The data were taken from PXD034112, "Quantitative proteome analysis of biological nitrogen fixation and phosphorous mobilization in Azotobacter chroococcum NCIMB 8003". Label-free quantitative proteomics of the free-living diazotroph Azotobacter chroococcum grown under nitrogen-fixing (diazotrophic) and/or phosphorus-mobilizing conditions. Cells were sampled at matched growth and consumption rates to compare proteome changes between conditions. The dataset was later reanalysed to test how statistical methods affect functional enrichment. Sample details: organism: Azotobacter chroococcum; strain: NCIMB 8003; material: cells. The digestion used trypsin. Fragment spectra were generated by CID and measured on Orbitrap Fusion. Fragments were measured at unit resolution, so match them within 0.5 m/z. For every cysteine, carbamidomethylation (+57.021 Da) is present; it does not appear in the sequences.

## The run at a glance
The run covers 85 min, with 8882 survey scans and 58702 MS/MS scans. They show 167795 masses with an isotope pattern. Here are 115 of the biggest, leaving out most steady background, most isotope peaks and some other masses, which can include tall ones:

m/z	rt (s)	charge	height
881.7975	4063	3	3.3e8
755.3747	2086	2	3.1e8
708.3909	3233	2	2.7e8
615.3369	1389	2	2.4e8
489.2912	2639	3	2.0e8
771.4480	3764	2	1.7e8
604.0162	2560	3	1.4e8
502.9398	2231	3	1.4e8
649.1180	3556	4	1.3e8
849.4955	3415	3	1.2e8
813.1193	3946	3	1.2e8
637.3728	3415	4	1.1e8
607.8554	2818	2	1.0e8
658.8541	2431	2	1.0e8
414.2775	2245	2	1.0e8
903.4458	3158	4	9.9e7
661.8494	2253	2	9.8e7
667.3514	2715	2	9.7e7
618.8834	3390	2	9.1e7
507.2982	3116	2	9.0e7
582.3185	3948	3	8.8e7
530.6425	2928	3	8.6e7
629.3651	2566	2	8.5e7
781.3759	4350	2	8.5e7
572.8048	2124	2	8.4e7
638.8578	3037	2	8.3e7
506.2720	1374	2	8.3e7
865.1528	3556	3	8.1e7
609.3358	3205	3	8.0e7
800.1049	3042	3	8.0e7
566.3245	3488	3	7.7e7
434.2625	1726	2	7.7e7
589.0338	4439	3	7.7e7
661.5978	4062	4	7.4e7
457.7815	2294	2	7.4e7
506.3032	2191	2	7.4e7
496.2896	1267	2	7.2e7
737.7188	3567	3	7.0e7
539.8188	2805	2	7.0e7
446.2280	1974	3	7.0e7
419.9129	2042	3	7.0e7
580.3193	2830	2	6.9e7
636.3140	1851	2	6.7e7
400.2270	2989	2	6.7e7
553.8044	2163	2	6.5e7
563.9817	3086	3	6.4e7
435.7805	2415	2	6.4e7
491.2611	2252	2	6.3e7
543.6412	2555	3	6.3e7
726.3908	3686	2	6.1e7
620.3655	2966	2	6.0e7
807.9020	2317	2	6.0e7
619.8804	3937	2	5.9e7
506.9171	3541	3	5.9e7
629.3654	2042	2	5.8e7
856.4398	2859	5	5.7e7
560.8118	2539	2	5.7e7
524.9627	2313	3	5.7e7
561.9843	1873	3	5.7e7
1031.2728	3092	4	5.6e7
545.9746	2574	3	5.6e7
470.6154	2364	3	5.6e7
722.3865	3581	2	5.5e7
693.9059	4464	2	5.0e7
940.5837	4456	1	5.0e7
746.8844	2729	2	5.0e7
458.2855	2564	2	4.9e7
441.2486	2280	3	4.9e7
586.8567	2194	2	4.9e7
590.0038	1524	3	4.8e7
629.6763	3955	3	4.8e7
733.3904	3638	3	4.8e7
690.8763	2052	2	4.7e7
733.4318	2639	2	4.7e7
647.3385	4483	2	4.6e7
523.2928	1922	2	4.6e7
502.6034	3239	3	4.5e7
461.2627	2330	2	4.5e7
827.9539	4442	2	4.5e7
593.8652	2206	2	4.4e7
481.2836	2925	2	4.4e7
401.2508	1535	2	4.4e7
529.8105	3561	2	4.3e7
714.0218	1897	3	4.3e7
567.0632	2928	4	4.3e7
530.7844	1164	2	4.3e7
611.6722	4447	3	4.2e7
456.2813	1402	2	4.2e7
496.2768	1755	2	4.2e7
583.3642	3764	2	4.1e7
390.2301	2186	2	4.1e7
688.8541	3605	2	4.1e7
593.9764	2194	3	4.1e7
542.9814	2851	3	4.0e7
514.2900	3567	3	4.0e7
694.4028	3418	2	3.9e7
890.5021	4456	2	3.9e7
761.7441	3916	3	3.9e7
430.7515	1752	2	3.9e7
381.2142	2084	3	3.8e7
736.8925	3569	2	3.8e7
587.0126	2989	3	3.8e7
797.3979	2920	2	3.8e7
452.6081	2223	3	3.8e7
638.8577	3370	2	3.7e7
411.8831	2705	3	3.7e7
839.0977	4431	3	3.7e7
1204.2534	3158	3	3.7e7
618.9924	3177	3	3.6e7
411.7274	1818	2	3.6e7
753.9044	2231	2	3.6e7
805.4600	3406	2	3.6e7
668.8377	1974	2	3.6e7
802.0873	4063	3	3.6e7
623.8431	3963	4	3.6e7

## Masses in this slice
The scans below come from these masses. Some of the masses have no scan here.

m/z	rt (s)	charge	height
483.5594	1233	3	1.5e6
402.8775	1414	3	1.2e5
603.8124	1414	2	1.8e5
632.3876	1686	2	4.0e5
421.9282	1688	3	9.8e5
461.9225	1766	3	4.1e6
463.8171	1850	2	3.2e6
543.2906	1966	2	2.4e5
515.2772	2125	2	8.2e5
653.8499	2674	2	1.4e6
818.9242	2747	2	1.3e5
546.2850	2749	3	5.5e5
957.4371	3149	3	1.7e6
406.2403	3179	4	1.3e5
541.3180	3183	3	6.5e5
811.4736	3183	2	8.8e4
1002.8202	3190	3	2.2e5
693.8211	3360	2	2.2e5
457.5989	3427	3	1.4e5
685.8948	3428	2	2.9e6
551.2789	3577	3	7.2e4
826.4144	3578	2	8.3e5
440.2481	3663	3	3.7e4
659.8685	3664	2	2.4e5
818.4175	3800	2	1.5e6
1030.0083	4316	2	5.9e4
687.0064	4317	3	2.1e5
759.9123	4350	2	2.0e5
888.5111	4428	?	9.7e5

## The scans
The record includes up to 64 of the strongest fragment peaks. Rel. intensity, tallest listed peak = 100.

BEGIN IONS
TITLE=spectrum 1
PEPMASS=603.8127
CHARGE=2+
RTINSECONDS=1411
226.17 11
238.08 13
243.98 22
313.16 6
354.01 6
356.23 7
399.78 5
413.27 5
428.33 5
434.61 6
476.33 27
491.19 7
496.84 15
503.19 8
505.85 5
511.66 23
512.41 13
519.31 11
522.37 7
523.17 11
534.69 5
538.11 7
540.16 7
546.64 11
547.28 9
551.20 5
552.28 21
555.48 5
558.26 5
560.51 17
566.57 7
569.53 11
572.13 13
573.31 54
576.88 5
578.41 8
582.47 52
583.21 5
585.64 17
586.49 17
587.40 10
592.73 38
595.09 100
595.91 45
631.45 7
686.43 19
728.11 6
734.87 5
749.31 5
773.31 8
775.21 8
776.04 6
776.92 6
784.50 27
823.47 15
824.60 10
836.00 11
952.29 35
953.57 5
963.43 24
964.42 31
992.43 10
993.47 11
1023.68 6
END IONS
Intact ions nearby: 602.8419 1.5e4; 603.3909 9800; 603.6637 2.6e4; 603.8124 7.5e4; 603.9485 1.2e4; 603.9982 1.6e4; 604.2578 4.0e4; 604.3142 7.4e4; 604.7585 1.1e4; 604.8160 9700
Proposed sequence: SPAGAHQWQPK
Match confidence: very high
Not ruled out: n/a
Annotated peaks: 243.98 [y2] | 558.26 [y4] | 686.43 [y5] | 823.47 [y6] | 476.33 [y8 2+] | 560.51 [y10 2+] | 313.16 [b4] | 963.43 [b9] | 226.17 [y2-H2O] | 238.08 [b3-H2O] | 503.19 [b6-H2O] | 631.45 [b7-H2O] | 356.23 [a5] | 595.09 [parent-H2O 2+]

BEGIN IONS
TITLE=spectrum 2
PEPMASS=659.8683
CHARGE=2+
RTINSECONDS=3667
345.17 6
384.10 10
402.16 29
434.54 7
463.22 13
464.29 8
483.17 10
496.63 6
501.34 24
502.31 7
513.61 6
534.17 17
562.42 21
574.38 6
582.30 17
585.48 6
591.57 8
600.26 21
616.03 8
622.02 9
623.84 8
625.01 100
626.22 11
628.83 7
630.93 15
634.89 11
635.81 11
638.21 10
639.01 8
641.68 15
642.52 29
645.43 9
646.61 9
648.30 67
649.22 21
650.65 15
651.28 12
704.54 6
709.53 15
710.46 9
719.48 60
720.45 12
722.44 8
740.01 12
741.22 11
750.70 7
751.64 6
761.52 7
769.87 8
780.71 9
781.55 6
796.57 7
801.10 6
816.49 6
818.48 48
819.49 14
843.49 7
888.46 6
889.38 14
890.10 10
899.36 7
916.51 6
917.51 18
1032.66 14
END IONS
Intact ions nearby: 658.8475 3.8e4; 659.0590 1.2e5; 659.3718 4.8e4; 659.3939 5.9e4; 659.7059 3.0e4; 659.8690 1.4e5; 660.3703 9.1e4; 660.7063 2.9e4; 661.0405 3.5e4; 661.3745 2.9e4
Proposed sequence: SAGADVVAFVGVAR
Match confidence: very high
Not ruled out: n/a
Annotated peaks: 345.17 [y3] | 648.30 [y6] | 719.48 [y7] | 818.48 [y8] | 1032.66 [y10] | 600.26 [b7] | 384.10 [b5-H2O] | 582.30 [b7-H2O] | 402.16 [b5 or y4] | 483.17 [b6-H2O or y5-H2O] | 501.34 [y5 or b6] | 917.51 [b10 or y9] | 649.22 [y6 isotope] | 720.45 [y7 isotope] | 819.49 [y8 isotope]

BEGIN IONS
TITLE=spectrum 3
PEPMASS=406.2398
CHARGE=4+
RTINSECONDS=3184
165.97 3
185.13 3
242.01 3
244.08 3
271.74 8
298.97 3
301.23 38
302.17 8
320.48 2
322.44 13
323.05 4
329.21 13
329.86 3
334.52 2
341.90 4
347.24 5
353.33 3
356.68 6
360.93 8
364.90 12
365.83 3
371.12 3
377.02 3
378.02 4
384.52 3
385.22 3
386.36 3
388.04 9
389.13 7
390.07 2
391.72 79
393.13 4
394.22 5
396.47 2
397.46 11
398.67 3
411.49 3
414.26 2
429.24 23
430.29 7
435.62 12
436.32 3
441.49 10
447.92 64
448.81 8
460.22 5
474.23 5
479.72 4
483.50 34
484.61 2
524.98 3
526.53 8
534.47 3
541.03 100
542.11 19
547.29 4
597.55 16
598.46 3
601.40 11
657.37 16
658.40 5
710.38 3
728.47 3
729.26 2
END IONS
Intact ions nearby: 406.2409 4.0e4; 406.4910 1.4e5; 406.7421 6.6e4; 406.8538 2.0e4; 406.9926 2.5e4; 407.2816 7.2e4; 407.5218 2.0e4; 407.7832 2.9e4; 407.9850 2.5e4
Proposed sequence: HGRFVAILADLQGPK
Match confidence: very high
Not ruled out: n/a
Annotated peaks: 244.08 [y2] | 301.23 [y3] | 429.24 [y4] | 657.37 [y6] | 329.21 [y6 2+] | 728.47 [y7] | 364.90 [y7 2+] | 391.72 [b7 2+] | 447.92 [b8 2+] | 483.50 [b9 2+] | 541.03 [b10 2+] | 597.55 [b11 2+] | 441.49 [b12 3+] | 430.29 [y4 isotope] | 658.40 [y6 isotope]

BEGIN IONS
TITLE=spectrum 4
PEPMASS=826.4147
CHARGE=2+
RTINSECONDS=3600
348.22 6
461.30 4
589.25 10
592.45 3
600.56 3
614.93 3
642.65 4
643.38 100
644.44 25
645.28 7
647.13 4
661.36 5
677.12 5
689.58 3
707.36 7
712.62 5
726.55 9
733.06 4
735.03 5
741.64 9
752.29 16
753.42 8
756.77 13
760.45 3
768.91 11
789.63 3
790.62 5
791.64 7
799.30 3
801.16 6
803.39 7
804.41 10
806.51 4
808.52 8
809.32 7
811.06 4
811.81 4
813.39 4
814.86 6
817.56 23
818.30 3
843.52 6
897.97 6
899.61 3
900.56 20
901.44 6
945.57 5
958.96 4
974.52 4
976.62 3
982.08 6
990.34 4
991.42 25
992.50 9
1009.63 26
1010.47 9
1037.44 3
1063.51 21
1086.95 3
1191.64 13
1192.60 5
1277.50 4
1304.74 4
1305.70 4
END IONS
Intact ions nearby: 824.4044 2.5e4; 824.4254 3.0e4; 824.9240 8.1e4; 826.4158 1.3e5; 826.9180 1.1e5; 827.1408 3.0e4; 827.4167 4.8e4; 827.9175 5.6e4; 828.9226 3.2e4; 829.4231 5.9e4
Proposed sequence: M(ox)AELQYGSIPELER
Match confidence: very high
Not ruled out: n/a
Annotated peaks: 643.38 [y5] | 843.52 [y7] | 900.56 [y8] | 1063.51 [y9] | 1191.64 [y10] | 1304.74 [y11] | 348.22 [b3] | 461.30 [b4] | 589.25 [b5] | 752.29 [b6] | 1009.63 [b9] | 991.42 [b9-H2O] | 817.56 [parent-H2O 2+] | 644.44 [y5 isotope] | 753.42 [b6 isotope] | 901.44 [y8 isotope] | 1010.47 [b9 isotope] | 1192.60 [y10 isotope] | 1305.70 [y11 isotope]

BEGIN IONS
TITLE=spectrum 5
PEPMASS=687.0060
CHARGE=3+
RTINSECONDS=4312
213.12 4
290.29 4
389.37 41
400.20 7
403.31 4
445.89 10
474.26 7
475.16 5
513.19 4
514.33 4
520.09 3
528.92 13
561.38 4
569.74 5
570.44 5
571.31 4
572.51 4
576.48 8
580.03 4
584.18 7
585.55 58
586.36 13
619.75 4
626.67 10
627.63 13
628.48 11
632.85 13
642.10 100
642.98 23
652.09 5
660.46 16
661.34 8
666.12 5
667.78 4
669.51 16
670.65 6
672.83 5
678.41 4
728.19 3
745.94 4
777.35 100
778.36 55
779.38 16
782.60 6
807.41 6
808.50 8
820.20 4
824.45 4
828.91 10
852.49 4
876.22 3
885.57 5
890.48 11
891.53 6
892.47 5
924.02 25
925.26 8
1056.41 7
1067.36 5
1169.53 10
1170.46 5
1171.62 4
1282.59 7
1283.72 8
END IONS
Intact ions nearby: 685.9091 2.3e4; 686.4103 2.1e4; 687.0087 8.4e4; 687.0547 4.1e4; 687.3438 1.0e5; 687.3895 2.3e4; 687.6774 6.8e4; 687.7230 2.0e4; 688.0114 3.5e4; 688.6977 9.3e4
Proposed sequence: IDHDSPDLYLLPFDQDR
Match confidence: high
Not ruled out: n/a
Annotated peaks: 290.29 [y2] | 777.35 [y6] | 389.37 [y6 2+] | 890.48 [y7] | 445.89 [y7 2+] | 1056.41 [b9] | 528.92 [b9 2+] | 1169.53 [b10] | 585.55 [b10 2+] | 1282.59 [b11] | 642.10 [b11 2+] | 885.57 [b15 2+] | 400.20 [y3-H2O] | 576.48 [b10-H2O 2+] | 632.85 [b11-H2O 2+] | 778.36 [y6 isotope] | 891.53 [y7 isotope] | 1170.46 [b10 isotope]

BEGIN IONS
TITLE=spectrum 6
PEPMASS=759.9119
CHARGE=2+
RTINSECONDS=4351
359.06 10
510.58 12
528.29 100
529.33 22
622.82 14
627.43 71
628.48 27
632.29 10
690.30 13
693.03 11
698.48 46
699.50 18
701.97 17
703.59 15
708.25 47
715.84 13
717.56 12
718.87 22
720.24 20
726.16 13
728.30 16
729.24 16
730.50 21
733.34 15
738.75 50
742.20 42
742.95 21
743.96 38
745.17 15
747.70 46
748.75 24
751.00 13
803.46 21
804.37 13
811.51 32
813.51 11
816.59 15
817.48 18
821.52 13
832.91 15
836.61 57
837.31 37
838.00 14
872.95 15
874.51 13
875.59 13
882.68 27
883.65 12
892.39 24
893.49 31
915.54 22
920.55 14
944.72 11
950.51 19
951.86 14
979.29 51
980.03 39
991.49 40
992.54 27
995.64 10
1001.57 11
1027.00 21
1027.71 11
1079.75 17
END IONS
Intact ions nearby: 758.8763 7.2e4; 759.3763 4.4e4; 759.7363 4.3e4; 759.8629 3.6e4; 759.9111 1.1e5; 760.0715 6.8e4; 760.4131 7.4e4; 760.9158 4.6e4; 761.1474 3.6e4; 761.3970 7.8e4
Proposed sequence: TCDFLALAVPGVQK
Match confidence: high
Not ruled out: n/a
Annotated peaks: 528.29 [y5] | 627.43 [y6] | 698.48 [y7] | 811.51 [y8] | 882.68 [y9] | 995.64 [y10] | 708.25 [b6] | 821.52 [b7] | 892.39 [b8] | 991.49 [b9] | 359.06 [b3-H2O] | 690.30 [b6-H2O] | 803.46 [b7-H2O] | 874.51 [b8-H2O] | 751.00 [parent-H2O 2+] | 529.33 [y5 isotope] | 628.48 [y6 isotope] | 699.50 [y7 isotope] | 804.37 [b7-H2O isotope] | 883.65 [y9 isotope] | 992.54 [b9 isotope]

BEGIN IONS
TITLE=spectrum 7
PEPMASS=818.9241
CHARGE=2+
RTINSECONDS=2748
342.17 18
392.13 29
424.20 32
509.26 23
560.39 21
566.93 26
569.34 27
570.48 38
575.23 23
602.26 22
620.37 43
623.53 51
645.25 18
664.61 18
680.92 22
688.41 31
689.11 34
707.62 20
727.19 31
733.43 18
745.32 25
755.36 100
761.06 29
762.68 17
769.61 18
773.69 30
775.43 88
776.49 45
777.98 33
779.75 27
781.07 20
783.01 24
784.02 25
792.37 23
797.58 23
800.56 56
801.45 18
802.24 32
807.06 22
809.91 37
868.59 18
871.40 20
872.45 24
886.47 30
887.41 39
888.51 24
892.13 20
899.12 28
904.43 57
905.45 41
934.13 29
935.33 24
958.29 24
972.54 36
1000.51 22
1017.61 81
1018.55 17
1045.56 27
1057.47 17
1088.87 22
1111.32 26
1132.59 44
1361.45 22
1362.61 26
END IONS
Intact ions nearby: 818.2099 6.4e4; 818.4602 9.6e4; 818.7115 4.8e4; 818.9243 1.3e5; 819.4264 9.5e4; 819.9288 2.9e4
Proposed sequence: LYDLDIESGAREQK
Match confidence: very high
Not ruled out: n/a
Annotated peaks: 560.39 [y4] | 688.41 [y6] | 775.43 [y7] | 904.43 [y8] | 1017.61 [y9] | 509.26 [y9 2+] | 1132.59 [y10] | 566.93 [y10 2+] | 623.53 [y11 2+] | 680.92 [y12 2+] | 762.68 [y13 2+] | 392.13 [b3] | 620.37 [b5] | 733.43 [b6] | 1362.61 [b12] | 886.47 [y8-H2O] | 1000.51 [y9-NH3] | 602.26 [b5-H2O] | 809.91 [parent-H2O 2+] | 776.49 [y7 isotope] | 905.45 [y8 isotope] | 1018.55 [y9 isotope]

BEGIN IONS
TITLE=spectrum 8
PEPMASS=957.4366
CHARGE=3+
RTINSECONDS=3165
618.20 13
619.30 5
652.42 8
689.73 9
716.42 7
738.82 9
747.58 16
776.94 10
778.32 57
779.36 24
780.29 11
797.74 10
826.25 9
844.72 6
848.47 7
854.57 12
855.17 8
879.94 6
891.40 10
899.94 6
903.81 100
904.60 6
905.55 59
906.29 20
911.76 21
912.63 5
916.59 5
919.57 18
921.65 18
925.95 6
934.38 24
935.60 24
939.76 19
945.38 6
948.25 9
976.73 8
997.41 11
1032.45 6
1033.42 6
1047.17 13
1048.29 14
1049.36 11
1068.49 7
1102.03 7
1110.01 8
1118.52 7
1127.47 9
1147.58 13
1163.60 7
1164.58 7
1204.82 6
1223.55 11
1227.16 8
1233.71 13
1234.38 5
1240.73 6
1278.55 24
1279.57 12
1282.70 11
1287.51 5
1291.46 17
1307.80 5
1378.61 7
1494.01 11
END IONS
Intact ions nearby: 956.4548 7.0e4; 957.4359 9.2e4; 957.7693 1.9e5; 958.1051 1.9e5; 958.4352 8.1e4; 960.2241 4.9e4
Proposed sequence: KEPAPEPVAEVCADVDNDGVCDNVDR
Match confidence: very high
Not ruled out: n/a
Annotated peaks: 618.20 [y5] | 778.32 [y6] | 934.38 [y8] | 1163.60 [y10] | 1278.55 [y11] | 976.73 [y17 2+] | 1110.01 [y20 2+] | 652.42 [b6] | 848.47 [b8] | 919.57 [b9] | 1147.58 [b11] | 1378.61 [b13] | 747.58 [b14 2+] | 854.57 [b16 2+] | 997.41 [b19 2+] | 1047.17 [b20 2+] | 1127.47 [b21 2+] | 1291.46 [b24 2+] | 1032.45 [y9-NH3] | 689.73 [b13 2+ or y12 2+] | 911.76 [b17 2+ or y16 2+] | 619.30 [y5 isotope] | 779.36 [y6 isotope] | 1279.57 [y11 isotope]

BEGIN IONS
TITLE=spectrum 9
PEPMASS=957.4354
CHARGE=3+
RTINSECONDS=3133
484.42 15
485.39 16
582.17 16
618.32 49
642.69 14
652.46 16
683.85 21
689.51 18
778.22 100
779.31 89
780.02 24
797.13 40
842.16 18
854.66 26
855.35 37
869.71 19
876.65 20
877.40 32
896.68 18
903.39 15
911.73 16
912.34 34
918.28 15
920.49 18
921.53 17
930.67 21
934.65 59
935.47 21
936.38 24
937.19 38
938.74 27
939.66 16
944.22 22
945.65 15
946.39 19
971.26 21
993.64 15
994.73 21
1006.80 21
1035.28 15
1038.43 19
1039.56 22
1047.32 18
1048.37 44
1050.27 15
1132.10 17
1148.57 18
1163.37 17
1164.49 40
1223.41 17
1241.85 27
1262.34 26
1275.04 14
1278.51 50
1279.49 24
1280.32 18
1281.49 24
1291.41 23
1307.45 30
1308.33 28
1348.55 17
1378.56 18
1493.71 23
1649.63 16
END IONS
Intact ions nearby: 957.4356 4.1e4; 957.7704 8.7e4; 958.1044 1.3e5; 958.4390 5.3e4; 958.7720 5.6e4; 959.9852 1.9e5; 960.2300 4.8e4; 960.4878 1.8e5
Same precursor as scan 8. The peaks in common include scan 8's b16 2+, b20 2+, b24 2+, y5, y6, y8, y10 and y11.
Proposed sequence: KEPAPEPVAEVCADVDNDGVCDNVDR
Match confidence: very high
Not ruled out: n/a
Annotated peaks: 618.32 [y5] | 778.22 [y6] | 877.40 [y7] | 934.65 [y8] | 1163.37 [y10] | 1278.51 [y11] | 912.34 [y16 2+] | 1223.41 [y22 2+] | 652.46 [b6] | 1048.37 [b10] | 1378.56 [b13] | 1493.71 [b14] | 797.13 [b15 2+] | 854.66 [b16 2+] | 1047.32 [b20 2+] | 1241.85 [b23 2+] | 1291.41 [b24 2+] | 1348.55 [b25 2+] | 1307.45 [y24 2+ or b12] | 935.47 [y8 isotope] | 1279.49 [y11 isotope]

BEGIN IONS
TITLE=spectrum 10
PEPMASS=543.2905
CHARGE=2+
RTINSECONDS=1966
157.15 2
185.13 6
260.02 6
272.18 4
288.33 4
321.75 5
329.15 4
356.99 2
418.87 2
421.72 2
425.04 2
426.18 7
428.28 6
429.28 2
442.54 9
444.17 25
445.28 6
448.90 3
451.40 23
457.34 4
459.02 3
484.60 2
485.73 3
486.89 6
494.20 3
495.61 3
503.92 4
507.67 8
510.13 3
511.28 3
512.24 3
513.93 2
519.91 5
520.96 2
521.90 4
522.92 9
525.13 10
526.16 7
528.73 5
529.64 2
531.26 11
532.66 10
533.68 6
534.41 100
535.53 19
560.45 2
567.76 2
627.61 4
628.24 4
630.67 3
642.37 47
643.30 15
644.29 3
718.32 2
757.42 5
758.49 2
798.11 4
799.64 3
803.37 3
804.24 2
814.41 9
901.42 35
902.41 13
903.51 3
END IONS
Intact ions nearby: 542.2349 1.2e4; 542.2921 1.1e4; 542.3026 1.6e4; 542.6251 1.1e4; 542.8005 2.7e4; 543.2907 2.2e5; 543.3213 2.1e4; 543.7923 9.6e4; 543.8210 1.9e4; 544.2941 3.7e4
Proposed sequence: none found

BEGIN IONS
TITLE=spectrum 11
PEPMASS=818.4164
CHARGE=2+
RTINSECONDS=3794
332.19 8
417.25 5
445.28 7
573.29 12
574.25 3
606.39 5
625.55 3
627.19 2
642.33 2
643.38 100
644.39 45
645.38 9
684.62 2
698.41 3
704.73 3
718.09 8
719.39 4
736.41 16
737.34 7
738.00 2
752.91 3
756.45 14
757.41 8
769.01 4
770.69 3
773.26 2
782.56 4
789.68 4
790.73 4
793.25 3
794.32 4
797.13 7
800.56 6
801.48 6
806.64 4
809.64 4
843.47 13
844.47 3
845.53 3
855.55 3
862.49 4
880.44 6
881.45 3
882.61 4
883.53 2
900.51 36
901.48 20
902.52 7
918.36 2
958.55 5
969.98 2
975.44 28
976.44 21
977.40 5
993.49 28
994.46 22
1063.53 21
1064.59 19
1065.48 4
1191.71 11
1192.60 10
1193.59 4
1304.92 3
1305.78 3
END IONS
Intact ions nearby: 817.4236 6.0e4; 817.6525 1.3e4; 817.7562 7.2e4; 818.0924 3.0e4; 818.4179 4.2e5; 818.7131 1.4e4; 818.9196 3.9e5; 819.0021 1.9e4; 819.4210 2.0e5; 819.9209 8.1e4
Compared with scan 4, the neutral mass is about 16.00 Da lighter. Shared peaks include scan 4's y5, y7, y8, y9 and y10. Shifted by that mass: that scan's b3 to 332.19, b4 to 445.28, b5 to 573.29, b6 to 736.41, b9 to 993.49.
Proposed sequence: MAELQYGSIPELER
Match confidence: very high
Not ruled out: n/a
Annotated peaks: 643.38 [y5] | 756.45 [y6] | 843.47 [y7] | 900.51 [y8] | 1063.53 [y9] | 1191.71 [y10] | 752.91 [y13 2+] | 332.19 [b3] | 445.28 [b4] | 573.29 [b5] | 736.41 [b6] | 793.25 [b7] | 880.44 [b8] | 993.49 [b9] | 719.39 [b6-NH3] | 862.49 [b8-H2O] | 975.44 [b9-H2O] | 574.25 [b5 isotope] | 644.39 [y5 isotope] | 737.34 [b6 isotope] | 757.41 [y6 isotope] | 844.47 [y7 isotope] | 881.45 [b8 isotope] | 901.48 [y8 isotope] | 994.46 [b9 isotope] | 1192.60 [y10 isotope]

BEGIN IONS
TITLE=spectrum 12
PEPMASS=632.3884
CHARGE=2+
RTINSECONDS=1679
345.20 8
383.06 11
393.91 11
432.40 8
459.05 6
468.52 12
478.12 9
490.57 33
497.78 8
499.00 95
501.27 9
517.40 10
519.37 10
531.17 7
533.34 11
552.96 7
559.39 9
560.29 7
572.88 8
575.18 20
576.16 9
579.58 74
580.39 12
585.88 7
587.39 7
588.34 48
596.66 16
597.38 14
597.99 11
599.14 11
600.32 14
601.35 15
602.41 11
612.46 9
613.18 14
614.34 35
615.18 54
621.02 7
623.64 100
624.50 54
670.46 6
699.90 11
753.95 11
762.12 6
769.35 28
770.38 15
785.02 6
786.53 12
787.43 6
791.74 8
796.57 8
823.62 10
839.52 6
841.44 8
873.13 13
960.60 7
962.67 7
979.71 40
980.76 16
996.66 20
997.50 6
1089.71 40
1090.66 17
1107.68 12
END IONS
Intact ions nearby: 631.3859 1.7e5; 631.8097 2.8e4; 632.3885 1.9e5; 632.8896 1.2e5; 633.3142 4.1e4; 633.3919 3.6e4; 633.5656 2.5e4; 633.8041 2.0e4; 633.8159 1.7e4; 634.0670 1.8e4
Proposed sequence: GPIPLPTRKER
Match confidence: very high
Not ruled out: n/a
Annotated peaks: 432.40 [y3] | 588.34 [y4] | 345.20 [y5 2+] | 786.53 [y6] | 393.91 [y6 2+] | 996.66 [y8] | 499.00 [y8 2+] | 960.60 [b9] | 1089.71 [b10] | 623.64 [parent-H2O 2+] | 787.43 [y6 isotope] | 997.50 [y8 isotope] | 1090.66 [b10 isotope]

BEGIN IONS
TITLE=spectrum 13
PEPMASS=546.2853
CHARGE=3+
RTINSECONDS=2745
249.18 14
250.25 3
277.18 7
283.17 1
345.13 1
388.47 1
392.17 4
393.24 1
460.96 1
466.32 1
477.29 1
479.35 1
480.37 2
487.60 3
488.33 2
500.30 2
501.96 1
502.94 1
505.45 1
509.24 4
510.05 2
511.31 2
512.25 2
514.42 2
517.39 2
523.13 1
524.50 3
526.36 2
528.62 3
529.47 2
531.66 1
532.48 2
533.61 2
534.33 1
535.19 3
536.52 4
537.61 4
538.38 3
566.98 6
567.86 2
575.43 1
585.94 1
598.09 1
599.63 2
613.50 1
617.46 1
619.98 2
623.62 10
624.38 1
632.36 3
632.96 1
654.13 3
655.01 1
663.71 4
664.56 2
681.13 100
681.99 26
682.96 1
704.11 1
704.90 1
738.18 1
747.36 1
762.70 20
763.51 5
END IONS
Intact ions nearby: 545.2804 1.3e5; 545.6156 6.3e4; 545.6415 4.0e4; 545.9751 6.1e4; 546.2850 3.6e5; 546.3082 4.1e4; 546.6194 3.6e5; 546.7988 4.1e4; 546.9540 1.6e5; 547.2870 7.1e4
Same neutral mass as scan 7, in a different charge state and at about the same time. Shared peaks include scan 7's b3, y9 2+, y10 2+, y11 2+, y12 2+ and y13 2+.
Proposed sequence: LYDLDIESGAREQK
Match confidence: very high
Not ruled out: n/a
Annotated peaks: 509.24 [y9 2+] | 566.98 [y10 2+] | 623.62 [y11 2+] | 681.13 [y12 2+] | 762.70 [y13 2+] | 277.18 [b2] | 392.17 [b3] | 249.18 [a2] | 393.24 [b3 isotope]

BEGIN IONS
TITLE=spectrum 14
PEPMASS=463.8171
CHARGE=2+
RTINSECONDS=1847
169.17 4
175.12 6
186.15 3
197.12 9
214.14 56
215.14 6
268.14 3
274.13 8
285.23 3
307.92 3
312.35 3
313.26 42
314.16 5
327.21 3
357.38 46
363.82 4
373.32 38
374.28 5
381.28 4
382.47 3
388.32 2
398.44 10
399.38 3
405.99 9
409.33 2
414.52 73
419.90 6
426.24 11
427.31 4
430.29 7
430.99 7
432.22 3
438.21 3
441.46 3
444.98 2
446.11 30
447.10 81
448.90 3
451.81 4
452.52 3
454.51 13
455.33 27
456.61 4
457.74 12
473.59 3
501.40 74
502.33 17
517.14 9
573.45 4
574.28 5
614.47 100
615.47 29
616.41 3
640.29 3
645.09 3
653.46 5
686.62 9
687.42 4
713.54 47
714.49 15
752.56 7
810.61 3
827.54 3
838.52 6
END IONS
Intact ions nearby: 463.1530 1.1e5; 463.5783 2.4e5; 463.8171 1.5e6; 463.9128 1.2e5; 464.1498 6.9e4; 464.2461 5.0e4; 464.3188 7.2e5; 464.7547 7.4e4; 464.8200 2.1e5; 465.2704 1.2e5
Proposed sequence: VNVIKVVR
Match confidence: very high
Not ruled out: n/a
Annotated peaks: 175.12 [y1] | 274.13 [y2] | 373.32 [y3] | 501.40 [y4] | 614.47 [y5] | 713.54 [y6] | 357.38 [y6 2+] | 827.54 [y7] | 414.52 [y7 2+] | 214.14 [b2] | 313.26 [b3] | 426.24 [b4] | 653.46 [b6] | 752.56 [b7] | 810.61 [y7-NH3] | 197.12 [b2-NH3] | 409.33 [b4-NH3] | 186.15 [a2] | 285.23 [a3] | 374.28 [y3 isotope] | 427.31 [b4 isotope] | 502.33 [y4 isotope] | 615.47 [y5 isotope] | 714.49 [y6 isotope]

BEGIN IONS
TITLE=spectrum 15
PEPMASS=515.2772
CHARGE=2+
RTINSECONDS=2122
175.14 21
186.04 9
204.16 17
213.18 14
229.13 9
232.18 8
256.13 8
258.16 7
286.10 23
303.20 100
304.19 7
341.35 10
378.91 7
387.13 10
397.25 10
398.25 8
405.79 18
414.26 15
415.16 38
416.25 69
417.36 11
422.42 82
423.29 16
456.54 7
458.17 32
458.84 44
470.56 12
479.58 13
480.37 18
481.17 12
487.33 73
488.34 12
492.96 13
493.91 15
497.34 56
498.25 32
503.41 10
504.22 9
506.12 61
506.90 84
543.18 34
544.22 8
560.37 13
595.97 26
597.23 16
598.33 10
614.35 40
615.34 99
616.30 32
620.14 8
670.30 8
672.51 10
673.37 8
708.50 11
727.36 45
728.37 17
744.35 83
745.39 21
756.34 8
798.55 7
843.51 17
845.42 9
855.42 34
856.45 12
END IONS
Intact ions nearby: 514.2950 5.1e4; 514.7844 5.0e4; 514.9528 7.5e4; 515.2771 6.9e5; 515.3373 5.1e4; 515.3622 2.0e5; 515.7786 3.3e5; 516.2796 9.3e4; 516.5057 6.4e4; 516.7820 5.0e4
Proposed sequence: ADVEQALQR
Match confidence: very high
Not ruled out: n/a
Annotated peaks: 175.14 [y1] | 303.20 [y2] | 416.25 [y3] | 487.33 [y4] | 615.34 [y5] | 744.35 [y6] | 843.51 [y7] | 422.42 [y7 2+] | 286.10 [b3] | 415.16 [b4] | 543.18 [b5] | 614.35 [b6] | 727.36 [b7] | 855.42 [b8] | 397.25 [b4-H2O] | 597.23 [b6-NH3] | 258.16 [a3] | 506.12 [parent-H2O 2+] | 417.36 [y3 isotope] | 488.34 [y4 isotope] | 544.22 [b5 isotope] | 616.30 [y5 isotope] | 728.37 [b7 isotope] | 745.39 [y6 isotope] | 856.45 [b8 isotope]

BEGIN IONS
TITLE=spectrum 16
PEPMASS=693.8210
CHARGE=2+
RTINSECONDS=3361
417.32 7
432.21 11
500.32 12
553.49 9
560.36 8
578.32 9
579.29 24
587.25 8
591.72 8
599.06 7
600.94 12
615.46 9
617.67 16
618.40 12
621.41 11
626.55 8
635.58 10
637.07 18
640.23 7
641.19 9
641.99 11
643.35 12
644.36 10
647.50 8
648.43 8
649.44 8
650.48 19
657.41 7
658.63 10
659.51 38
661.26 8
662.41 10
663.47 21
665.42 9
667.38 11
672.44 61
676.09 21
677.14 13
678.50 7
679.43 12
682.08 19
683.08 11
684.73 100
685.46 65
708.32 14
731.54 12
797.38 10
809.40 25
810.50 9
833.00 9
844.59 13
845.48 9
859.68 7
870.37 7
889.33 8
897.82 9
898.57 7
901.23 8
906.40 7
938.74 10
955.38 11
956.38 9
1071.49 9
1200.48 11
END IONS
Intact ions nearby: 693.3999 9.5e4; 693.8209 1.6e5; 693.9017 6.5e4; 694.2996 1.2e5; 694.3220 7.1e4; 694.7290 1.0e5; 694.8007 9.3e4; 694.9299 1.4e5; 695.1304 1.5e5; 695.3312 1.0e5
Proposed sequence: SVEDFTEFEQR
Match confidence: very high
Not ruled out: n/a
Annotated peaks: 432.21 [y3] | 579.29 [y4] | 708.32 [y5] | 809.40 [y6] | 1071.49 [y8] | 1200.48 [y9] | 600.94 [y9 2+] | 650.48 [y10 2+] | 578.32 [b5] | 679.43 [b6] | 955.38 [b8] | 591.72 [y9-H2O 2+] | 661.26 [b6-H2O] | 684.73 [parent-H2O 2+] | 810.50 [y6 isotope]

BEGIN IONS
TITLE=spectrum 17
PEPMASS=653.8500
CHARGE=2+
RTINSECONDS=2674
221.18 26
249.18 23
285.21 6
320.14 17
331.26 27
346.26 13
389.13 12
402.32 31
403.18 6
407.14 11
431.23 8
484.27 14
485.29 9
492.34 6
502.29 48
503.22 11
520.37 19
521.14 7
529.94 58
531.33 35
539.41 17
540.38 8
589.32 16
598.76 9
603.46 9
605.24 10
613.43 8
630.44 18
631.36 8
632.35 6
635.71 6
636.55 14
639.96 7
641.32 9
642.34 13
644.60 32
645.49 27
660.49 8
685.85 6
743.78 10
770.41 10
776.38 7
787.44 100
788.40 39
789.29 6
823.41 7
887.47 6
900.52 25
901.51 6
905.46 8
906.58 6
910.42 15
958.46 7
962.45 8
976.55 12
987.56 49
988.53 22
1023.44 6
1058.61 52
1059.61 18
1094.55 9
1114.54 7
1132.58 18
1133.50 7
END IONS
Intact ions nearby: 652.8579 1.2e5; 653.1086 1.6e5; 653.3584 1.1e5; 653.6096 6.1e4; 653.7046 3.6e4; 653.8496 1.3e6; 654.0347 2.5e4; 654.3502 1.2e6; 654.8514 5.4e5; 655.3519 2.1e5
Proposed sequence: TFASIQQEAGVR
Match confidence: very high
Not ruled out: n/a
Annotated peaks: 331.26 [y3] | 402.32 [y4] | 531.33 [y5] | 787.44 [y7] | 900.52 [y8] | 987.56 [y9] | 1058.61 [y10] | 529.94 [y10 2+] | 603.46 [y11 2+] | 249.18 [b2] | 320.14 [b3] | 407.14 [b4] | 520.37 [b5] | 776.38 [b7] | 905.46 [b8] | 976.55 [b9] | 1132.58 [b11] | 642.34 [y6-NH3] | 770.41 [y7-NH3] | 389.13 [b4-H2O] | 502.29 [b5-H2O] | 630.44 [b6-H2O] | 887.47 [b8-H2O] | 958.46 [b9-H2O] | 1114.54 [b11-H2O] | 221.18 [a2] | 492.34 [a5] | 644.60 [parent-H2O 2+] | 403.18 [y4 isotope] | 503.22 [b5-H2O isotope] | 788.40 [y7 isotope] | 901.51 [y8 isotope] | 988.53 [y9 isotope] | 1059.61 [y10 isotope] | 1133.50 [b11 isotope]

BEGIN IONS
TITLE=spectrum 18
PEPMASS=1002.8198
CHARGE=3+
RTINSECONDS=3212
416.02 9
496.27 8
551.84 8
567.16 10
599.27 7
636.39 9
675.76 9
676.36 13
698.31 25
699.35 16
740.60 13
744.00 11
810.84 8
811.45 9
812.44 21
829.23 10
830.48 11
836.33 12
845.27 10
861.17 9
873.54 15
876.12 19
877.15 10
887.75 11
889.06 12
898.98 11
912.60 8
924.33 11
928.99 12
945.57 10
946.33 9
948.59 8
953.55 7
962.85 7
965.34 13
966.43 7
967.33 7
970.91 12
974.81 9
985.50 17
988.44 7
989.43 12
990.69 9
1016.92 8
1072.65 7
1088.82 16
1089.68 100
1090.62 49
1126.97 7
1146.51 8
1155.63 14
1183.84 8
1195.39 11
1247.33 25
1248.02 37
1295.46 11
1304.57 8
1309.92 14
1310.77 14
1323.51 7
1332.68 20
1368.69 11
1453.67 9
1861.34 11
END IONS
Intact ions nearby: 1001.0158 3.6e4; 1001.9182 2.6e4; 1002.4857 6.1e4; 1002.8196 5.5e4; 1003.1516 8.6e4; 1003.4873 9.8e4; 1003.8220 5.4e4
Proposed sequence: SAIAGLNAMPPKGTCADCSDDELKDAIGK via the M+1 peak
Match confidence: moderate
Not ruled out: SAIAGLN(deam)AMPPKGTCADCSDDELKDAIGK - very low
Annotated peaks (first sequence): 873.54 [y8] | 988.44 [y9] | 675.76 [y12 2+] | 1247.33 [y23 2+] | 698.31 [b8] | 496.27 [b6-NH3] | 811.45 [b9-H2O] | 812.44 [b9-NH3] | 599.27 [a7] | 1309.92 [b25 2+ or b14]

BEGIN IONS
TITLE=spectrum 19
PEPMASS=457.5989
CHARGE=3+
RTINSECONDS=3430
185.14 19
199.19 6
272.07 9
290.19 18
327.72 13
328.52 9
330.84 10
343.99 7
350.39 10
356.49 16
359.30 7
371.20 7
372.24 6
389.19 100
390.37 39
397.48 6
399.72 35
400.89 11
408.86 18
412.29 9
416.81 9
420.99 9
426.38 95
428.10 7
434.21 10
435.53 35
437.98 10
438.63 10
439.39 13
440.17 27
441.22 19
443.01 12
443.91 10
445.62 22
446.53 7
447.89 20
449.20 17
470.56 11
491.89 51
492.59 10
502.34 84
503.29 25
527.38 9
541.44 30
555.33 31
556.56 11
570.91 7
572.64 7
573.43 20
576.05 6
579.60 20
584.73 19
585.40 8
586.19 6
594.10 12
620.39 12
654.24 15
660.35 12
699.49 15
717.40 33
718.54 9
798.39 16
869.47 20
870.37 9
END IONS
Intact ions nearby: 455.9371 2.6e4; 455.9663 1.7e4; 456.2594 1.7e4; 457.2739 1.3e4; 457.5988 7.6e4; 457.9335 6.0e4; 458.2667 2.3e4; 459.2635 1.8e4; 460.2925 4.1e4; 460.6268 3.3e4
Proposed sequence: LADGVVVGSALVDR
Match confidence: very high
Not ruled out: n/a
Annotated peaks: 290.19 [y2] | 389.19 [y3] | 502.34 [y4] | 573.43 [y5] | 660.35 [y6] | 330.84 [y6 2+] | 717.40 [y7] | 359.30 [y7 2+] | 408.86 [y8 2+] | 594.10 [y12 2+] | 185.14 [b2] | 555.33 [b6] | 327.72 [b7 2+] | 356.49 [b8 2+] | 798.39 [b9] | 399.72 [b9 2+] | 869.47 [b10] | 435.53 [b10 2+] | 491.89 [b11 2+] | 541.44 [b12 2+] | 371.20 [y3-H2O] | 426.38 [b10-H2O 2+] | 527.38 [a6 or y11-H2O 2+] | 503.29 [y4 isotope] | 718.54 [y7 isotope] | 870.37 [b10 isotope]

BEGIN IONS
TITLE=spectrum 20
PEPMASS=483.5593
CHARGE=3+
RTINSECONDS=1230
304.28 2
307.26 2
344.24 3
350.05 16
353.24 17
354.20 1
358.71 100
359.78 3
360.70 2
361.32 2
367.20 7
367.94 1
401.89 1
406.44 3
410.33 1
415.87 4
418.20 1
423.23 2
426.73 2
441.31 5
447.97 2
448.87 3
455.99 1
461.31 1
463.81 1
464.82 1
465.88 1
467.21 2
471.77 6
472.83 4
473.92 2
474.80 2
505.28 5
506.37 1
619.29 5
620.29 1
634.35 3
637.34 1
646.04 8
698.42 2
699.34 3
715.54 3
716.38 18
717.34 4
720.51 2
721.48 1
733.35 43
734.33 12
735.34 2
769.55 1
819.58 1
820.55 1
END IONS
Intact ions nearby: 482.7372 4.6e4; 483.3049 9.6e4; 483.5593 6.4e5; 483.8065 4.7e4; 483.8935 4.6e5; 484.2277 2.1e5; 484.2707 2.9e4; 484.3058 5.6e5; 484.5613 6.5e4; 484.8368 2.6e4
Proposed sequence: DWGDQDLGGQMVK
Match confidence: moderate
Not ruled out: n/a
Annotated peaks: 505.28 [y4] | 619.29 [y6] | 350.05 [b6-H2O 2+] | 506.37 [y4 isotope] | 620.29 [y6 isotope]

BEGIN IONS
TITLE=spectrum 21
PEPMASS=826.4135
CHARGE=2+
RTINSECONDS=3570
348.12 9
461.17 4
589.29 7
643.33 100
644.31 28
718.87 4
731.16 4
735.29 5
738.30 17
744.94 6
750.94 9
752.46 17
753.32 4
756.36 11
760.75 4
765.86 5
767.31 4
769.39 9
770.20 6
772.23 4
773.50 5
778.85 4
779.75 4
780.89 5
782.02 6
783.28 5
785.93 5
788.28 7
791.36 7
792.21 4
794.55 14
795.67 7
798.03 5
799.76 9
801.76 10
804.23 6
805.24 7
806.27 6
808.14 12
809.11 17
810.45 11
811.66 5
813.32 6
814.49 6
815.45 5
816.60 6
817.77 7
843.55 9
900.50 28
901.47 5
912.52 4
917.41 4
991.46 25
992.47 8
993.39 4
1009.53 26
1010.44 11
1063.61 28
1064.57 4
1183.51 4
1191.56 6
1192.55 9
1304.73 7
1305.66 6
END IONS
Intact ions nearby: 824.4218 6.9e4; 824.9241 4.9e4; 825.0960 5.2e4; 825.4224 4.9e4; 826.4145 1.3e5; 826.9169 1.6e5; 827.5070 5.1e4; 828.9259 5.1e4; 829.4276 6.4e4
The same precursor as scan 4. Recurring here: that scan's b6, b9, y5, y7, y8, y9, y10 and y11.
Proposed sequence: M(ox)AELQYGSIPELER
Match confidence: very high
Not ruled out: n/a
Annotated peaks: 643.33 [y5] | 756.36 [y6] | 843.55 [y7] | 900.50 [y8] | 1063.61 [y9] | 1191.56 [y10] | 1304.73 [y11] | 348.12 [b3] | 461.17 [b4] | 589.29 [b5] | 752.46 [b6] | 1009.53 [b9] | 735.29 [b6-NH3] | 791.36 [b7-H2O] | 991.46 [b9-H2O] | 644.31 [y5 isotope] | 753.32 [b6 isotope] | 792.21 [b7-H2O isotope] | 901.47 [y8 isotope] | 1010.44 [b9 isotope] | 1064.57 [y9 isotope] | 1305.66 [y11 isotope]

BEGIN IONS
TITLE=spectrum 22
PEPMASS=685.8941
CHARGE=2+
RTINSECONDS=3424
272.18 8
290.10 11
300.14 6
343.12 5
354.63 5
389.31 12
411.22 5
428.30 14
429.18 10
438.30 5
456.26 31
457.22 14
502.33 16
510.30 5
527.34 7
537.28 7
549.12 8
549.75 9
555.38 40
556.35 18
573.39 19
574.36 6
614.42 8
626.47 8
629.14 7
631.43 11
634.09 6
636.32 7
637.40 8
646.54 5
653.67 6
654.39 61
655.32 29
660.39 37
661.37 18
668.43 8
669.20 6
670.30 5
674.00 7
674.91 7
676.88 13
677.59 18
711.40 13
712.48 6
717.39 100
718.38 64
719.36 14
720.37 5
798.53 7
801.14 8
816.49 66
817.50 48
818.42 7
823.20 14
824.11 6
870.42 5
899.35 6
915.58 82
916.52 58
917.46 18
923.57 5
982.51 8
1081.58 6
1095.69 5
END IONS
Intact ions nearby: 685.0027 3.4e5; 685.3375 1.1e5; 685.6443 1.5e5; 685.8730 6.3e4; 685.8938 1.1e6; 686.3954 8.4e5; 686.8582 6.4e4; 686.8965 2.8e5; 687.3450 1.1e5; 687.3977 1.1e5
The same neutral mass as scan 19, at another charge and at about the same time. Recurring here: scan 19's b6, y2, y3, y4, y5, y6 and y7.
Proposed sequence: LADGVVVGSALVDR
Match confidence: very high
Not ruled out: n/a
Annotated peaks: 290.10 [y2] | 389.31 [y3] | 502.33 [y4] | 573.39 [y5] | 660.39 [y6] | 717.39 [y7] | 816.49 [y8] | 915.58 [y9] | 300.14 [b3] | 456.26 [b5] | 555.38 [b6] | 654.39 [b7] | 711.40 [b8] | 982.51 [b11] | 1081.58 [b12] | 438.30 [b5-H2O] | 537.28 [b6-H2O] | 636.32 [b7-H2O] | 428.30 [a5] | 527.34 [a6] | 272.18 [a3 or y2-H2O] | 676.88 [parent-H2O 2+] | 574.36 [y5 isotope] | 655.32 [b7 isotope] | 661.37 [y6 isotope] | 712.48 [b8 isotope] | 916.52 [y9 isotope]

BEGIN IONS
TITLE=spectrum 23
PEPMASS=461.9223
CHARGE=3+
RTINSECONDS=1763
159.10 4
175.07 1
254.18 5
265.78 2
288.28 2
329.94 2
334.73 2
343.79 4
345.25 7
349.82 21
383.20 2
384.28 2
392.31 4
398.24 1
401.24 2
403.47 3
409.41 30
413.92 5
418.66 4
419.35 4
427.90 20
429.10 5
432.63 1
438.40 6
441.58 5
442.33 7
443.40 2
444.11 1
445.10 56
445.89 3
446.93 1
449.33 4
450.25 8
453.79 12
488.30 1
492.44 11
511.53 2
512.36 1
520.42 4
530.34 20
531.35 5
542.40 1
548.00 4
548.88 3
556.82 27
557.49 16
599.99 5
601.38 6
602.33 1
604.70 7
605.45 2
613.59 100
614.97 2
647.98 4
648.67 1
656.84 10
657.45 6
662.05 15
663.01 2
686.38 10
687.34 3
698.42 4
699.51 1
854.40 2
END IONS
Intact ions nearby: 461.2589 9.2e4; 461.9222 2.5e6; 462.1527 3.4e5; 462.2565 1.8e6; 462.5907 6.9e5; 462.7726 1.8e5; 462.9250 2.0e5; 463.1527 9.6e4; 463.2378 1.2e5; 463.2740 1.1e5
Proposed sequence: ASLEREPAANGLR
Match confidence: very high
Not ruled out: n/a
Annotated peaks: 345.25 [y3] | 530.34 [y5] | 601.38 [y6] | 698.42 [y7] | 349.82 [y7 2+] | 492.44 [y9 2+] | 556.82 [y10 2+] | 613.59 [y11 2+] | 409.41 [y11 3+] | 656.84 [y12 2+] | 159.10 [b2] | 401.24 [b4] | 686.38 [b6] | 343.79 [b6 2+] | 392.31 [b7 2+] | 427.90 [b8 2+] | 520.42 [b10 2+] | 254.18 [b3-H2O] | 531.35 [y5 isotope] | 602.33 [y6 isotope] | 687.34 [b6 isotope] | 699.51 [y7 isotope]

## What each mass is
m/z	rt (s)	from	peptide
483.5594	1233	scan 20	DWGDQDLGGQMVK (uncertain)
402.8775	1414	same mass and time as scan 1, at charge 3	SPAGAHQWQPK
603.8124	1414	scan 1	SPAGAHQWQPK
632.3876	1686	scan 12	GPIPLPTRKER
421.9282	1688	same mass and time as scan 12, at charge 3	GPIPLPTRKER
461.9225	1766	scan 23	ASLEREPAANGLR
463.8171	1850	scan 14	VNVIKVVR
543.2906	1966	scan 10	unknown
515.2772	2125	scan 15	ADVEQALQR
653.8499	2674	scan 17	TFASIQQEAGVR
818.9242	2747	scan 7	LYDLDIESGAREQK
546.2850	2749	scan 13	LYDLDIESGAREQK
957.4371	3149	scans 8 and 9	KEPAPEPVAEVCADVDNDGVCDNVDR
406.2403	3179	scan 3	HGRFVAILADLQGPK
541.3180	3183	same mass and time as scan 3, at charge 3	HGRFVAILADLQGPK
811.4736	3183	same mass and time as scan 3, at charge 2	HGRFVAILADLQGPK
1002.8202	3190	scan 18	SAIAGLNAMPPKGTCADCSDDELKDAIGK via the M+1 peak (uncertain)
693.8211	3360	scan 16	SVEDFTEFEQR
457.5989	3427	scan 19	LADGVVVGSALVDR
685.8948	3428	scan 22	LADGVVVGSALVDR
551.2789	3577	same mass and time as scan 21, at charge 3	M(ox)AELQYGSIPELER
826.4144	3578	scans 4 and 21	M(ox)AELQYGSIPELER
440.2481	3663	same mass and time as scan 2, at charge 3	SAGADVVAFVGVAR
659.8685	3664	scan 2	SAGADVVAFVGVAR
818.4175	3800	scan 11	MAELQYGSIPELER
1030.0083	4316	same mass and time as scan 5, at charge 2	IDHDSPDLYLLPFDQDR
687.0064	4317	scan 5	IDHDSPDLYLLPFDQDR
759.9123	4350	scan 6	TCDFLALAVPGVQK
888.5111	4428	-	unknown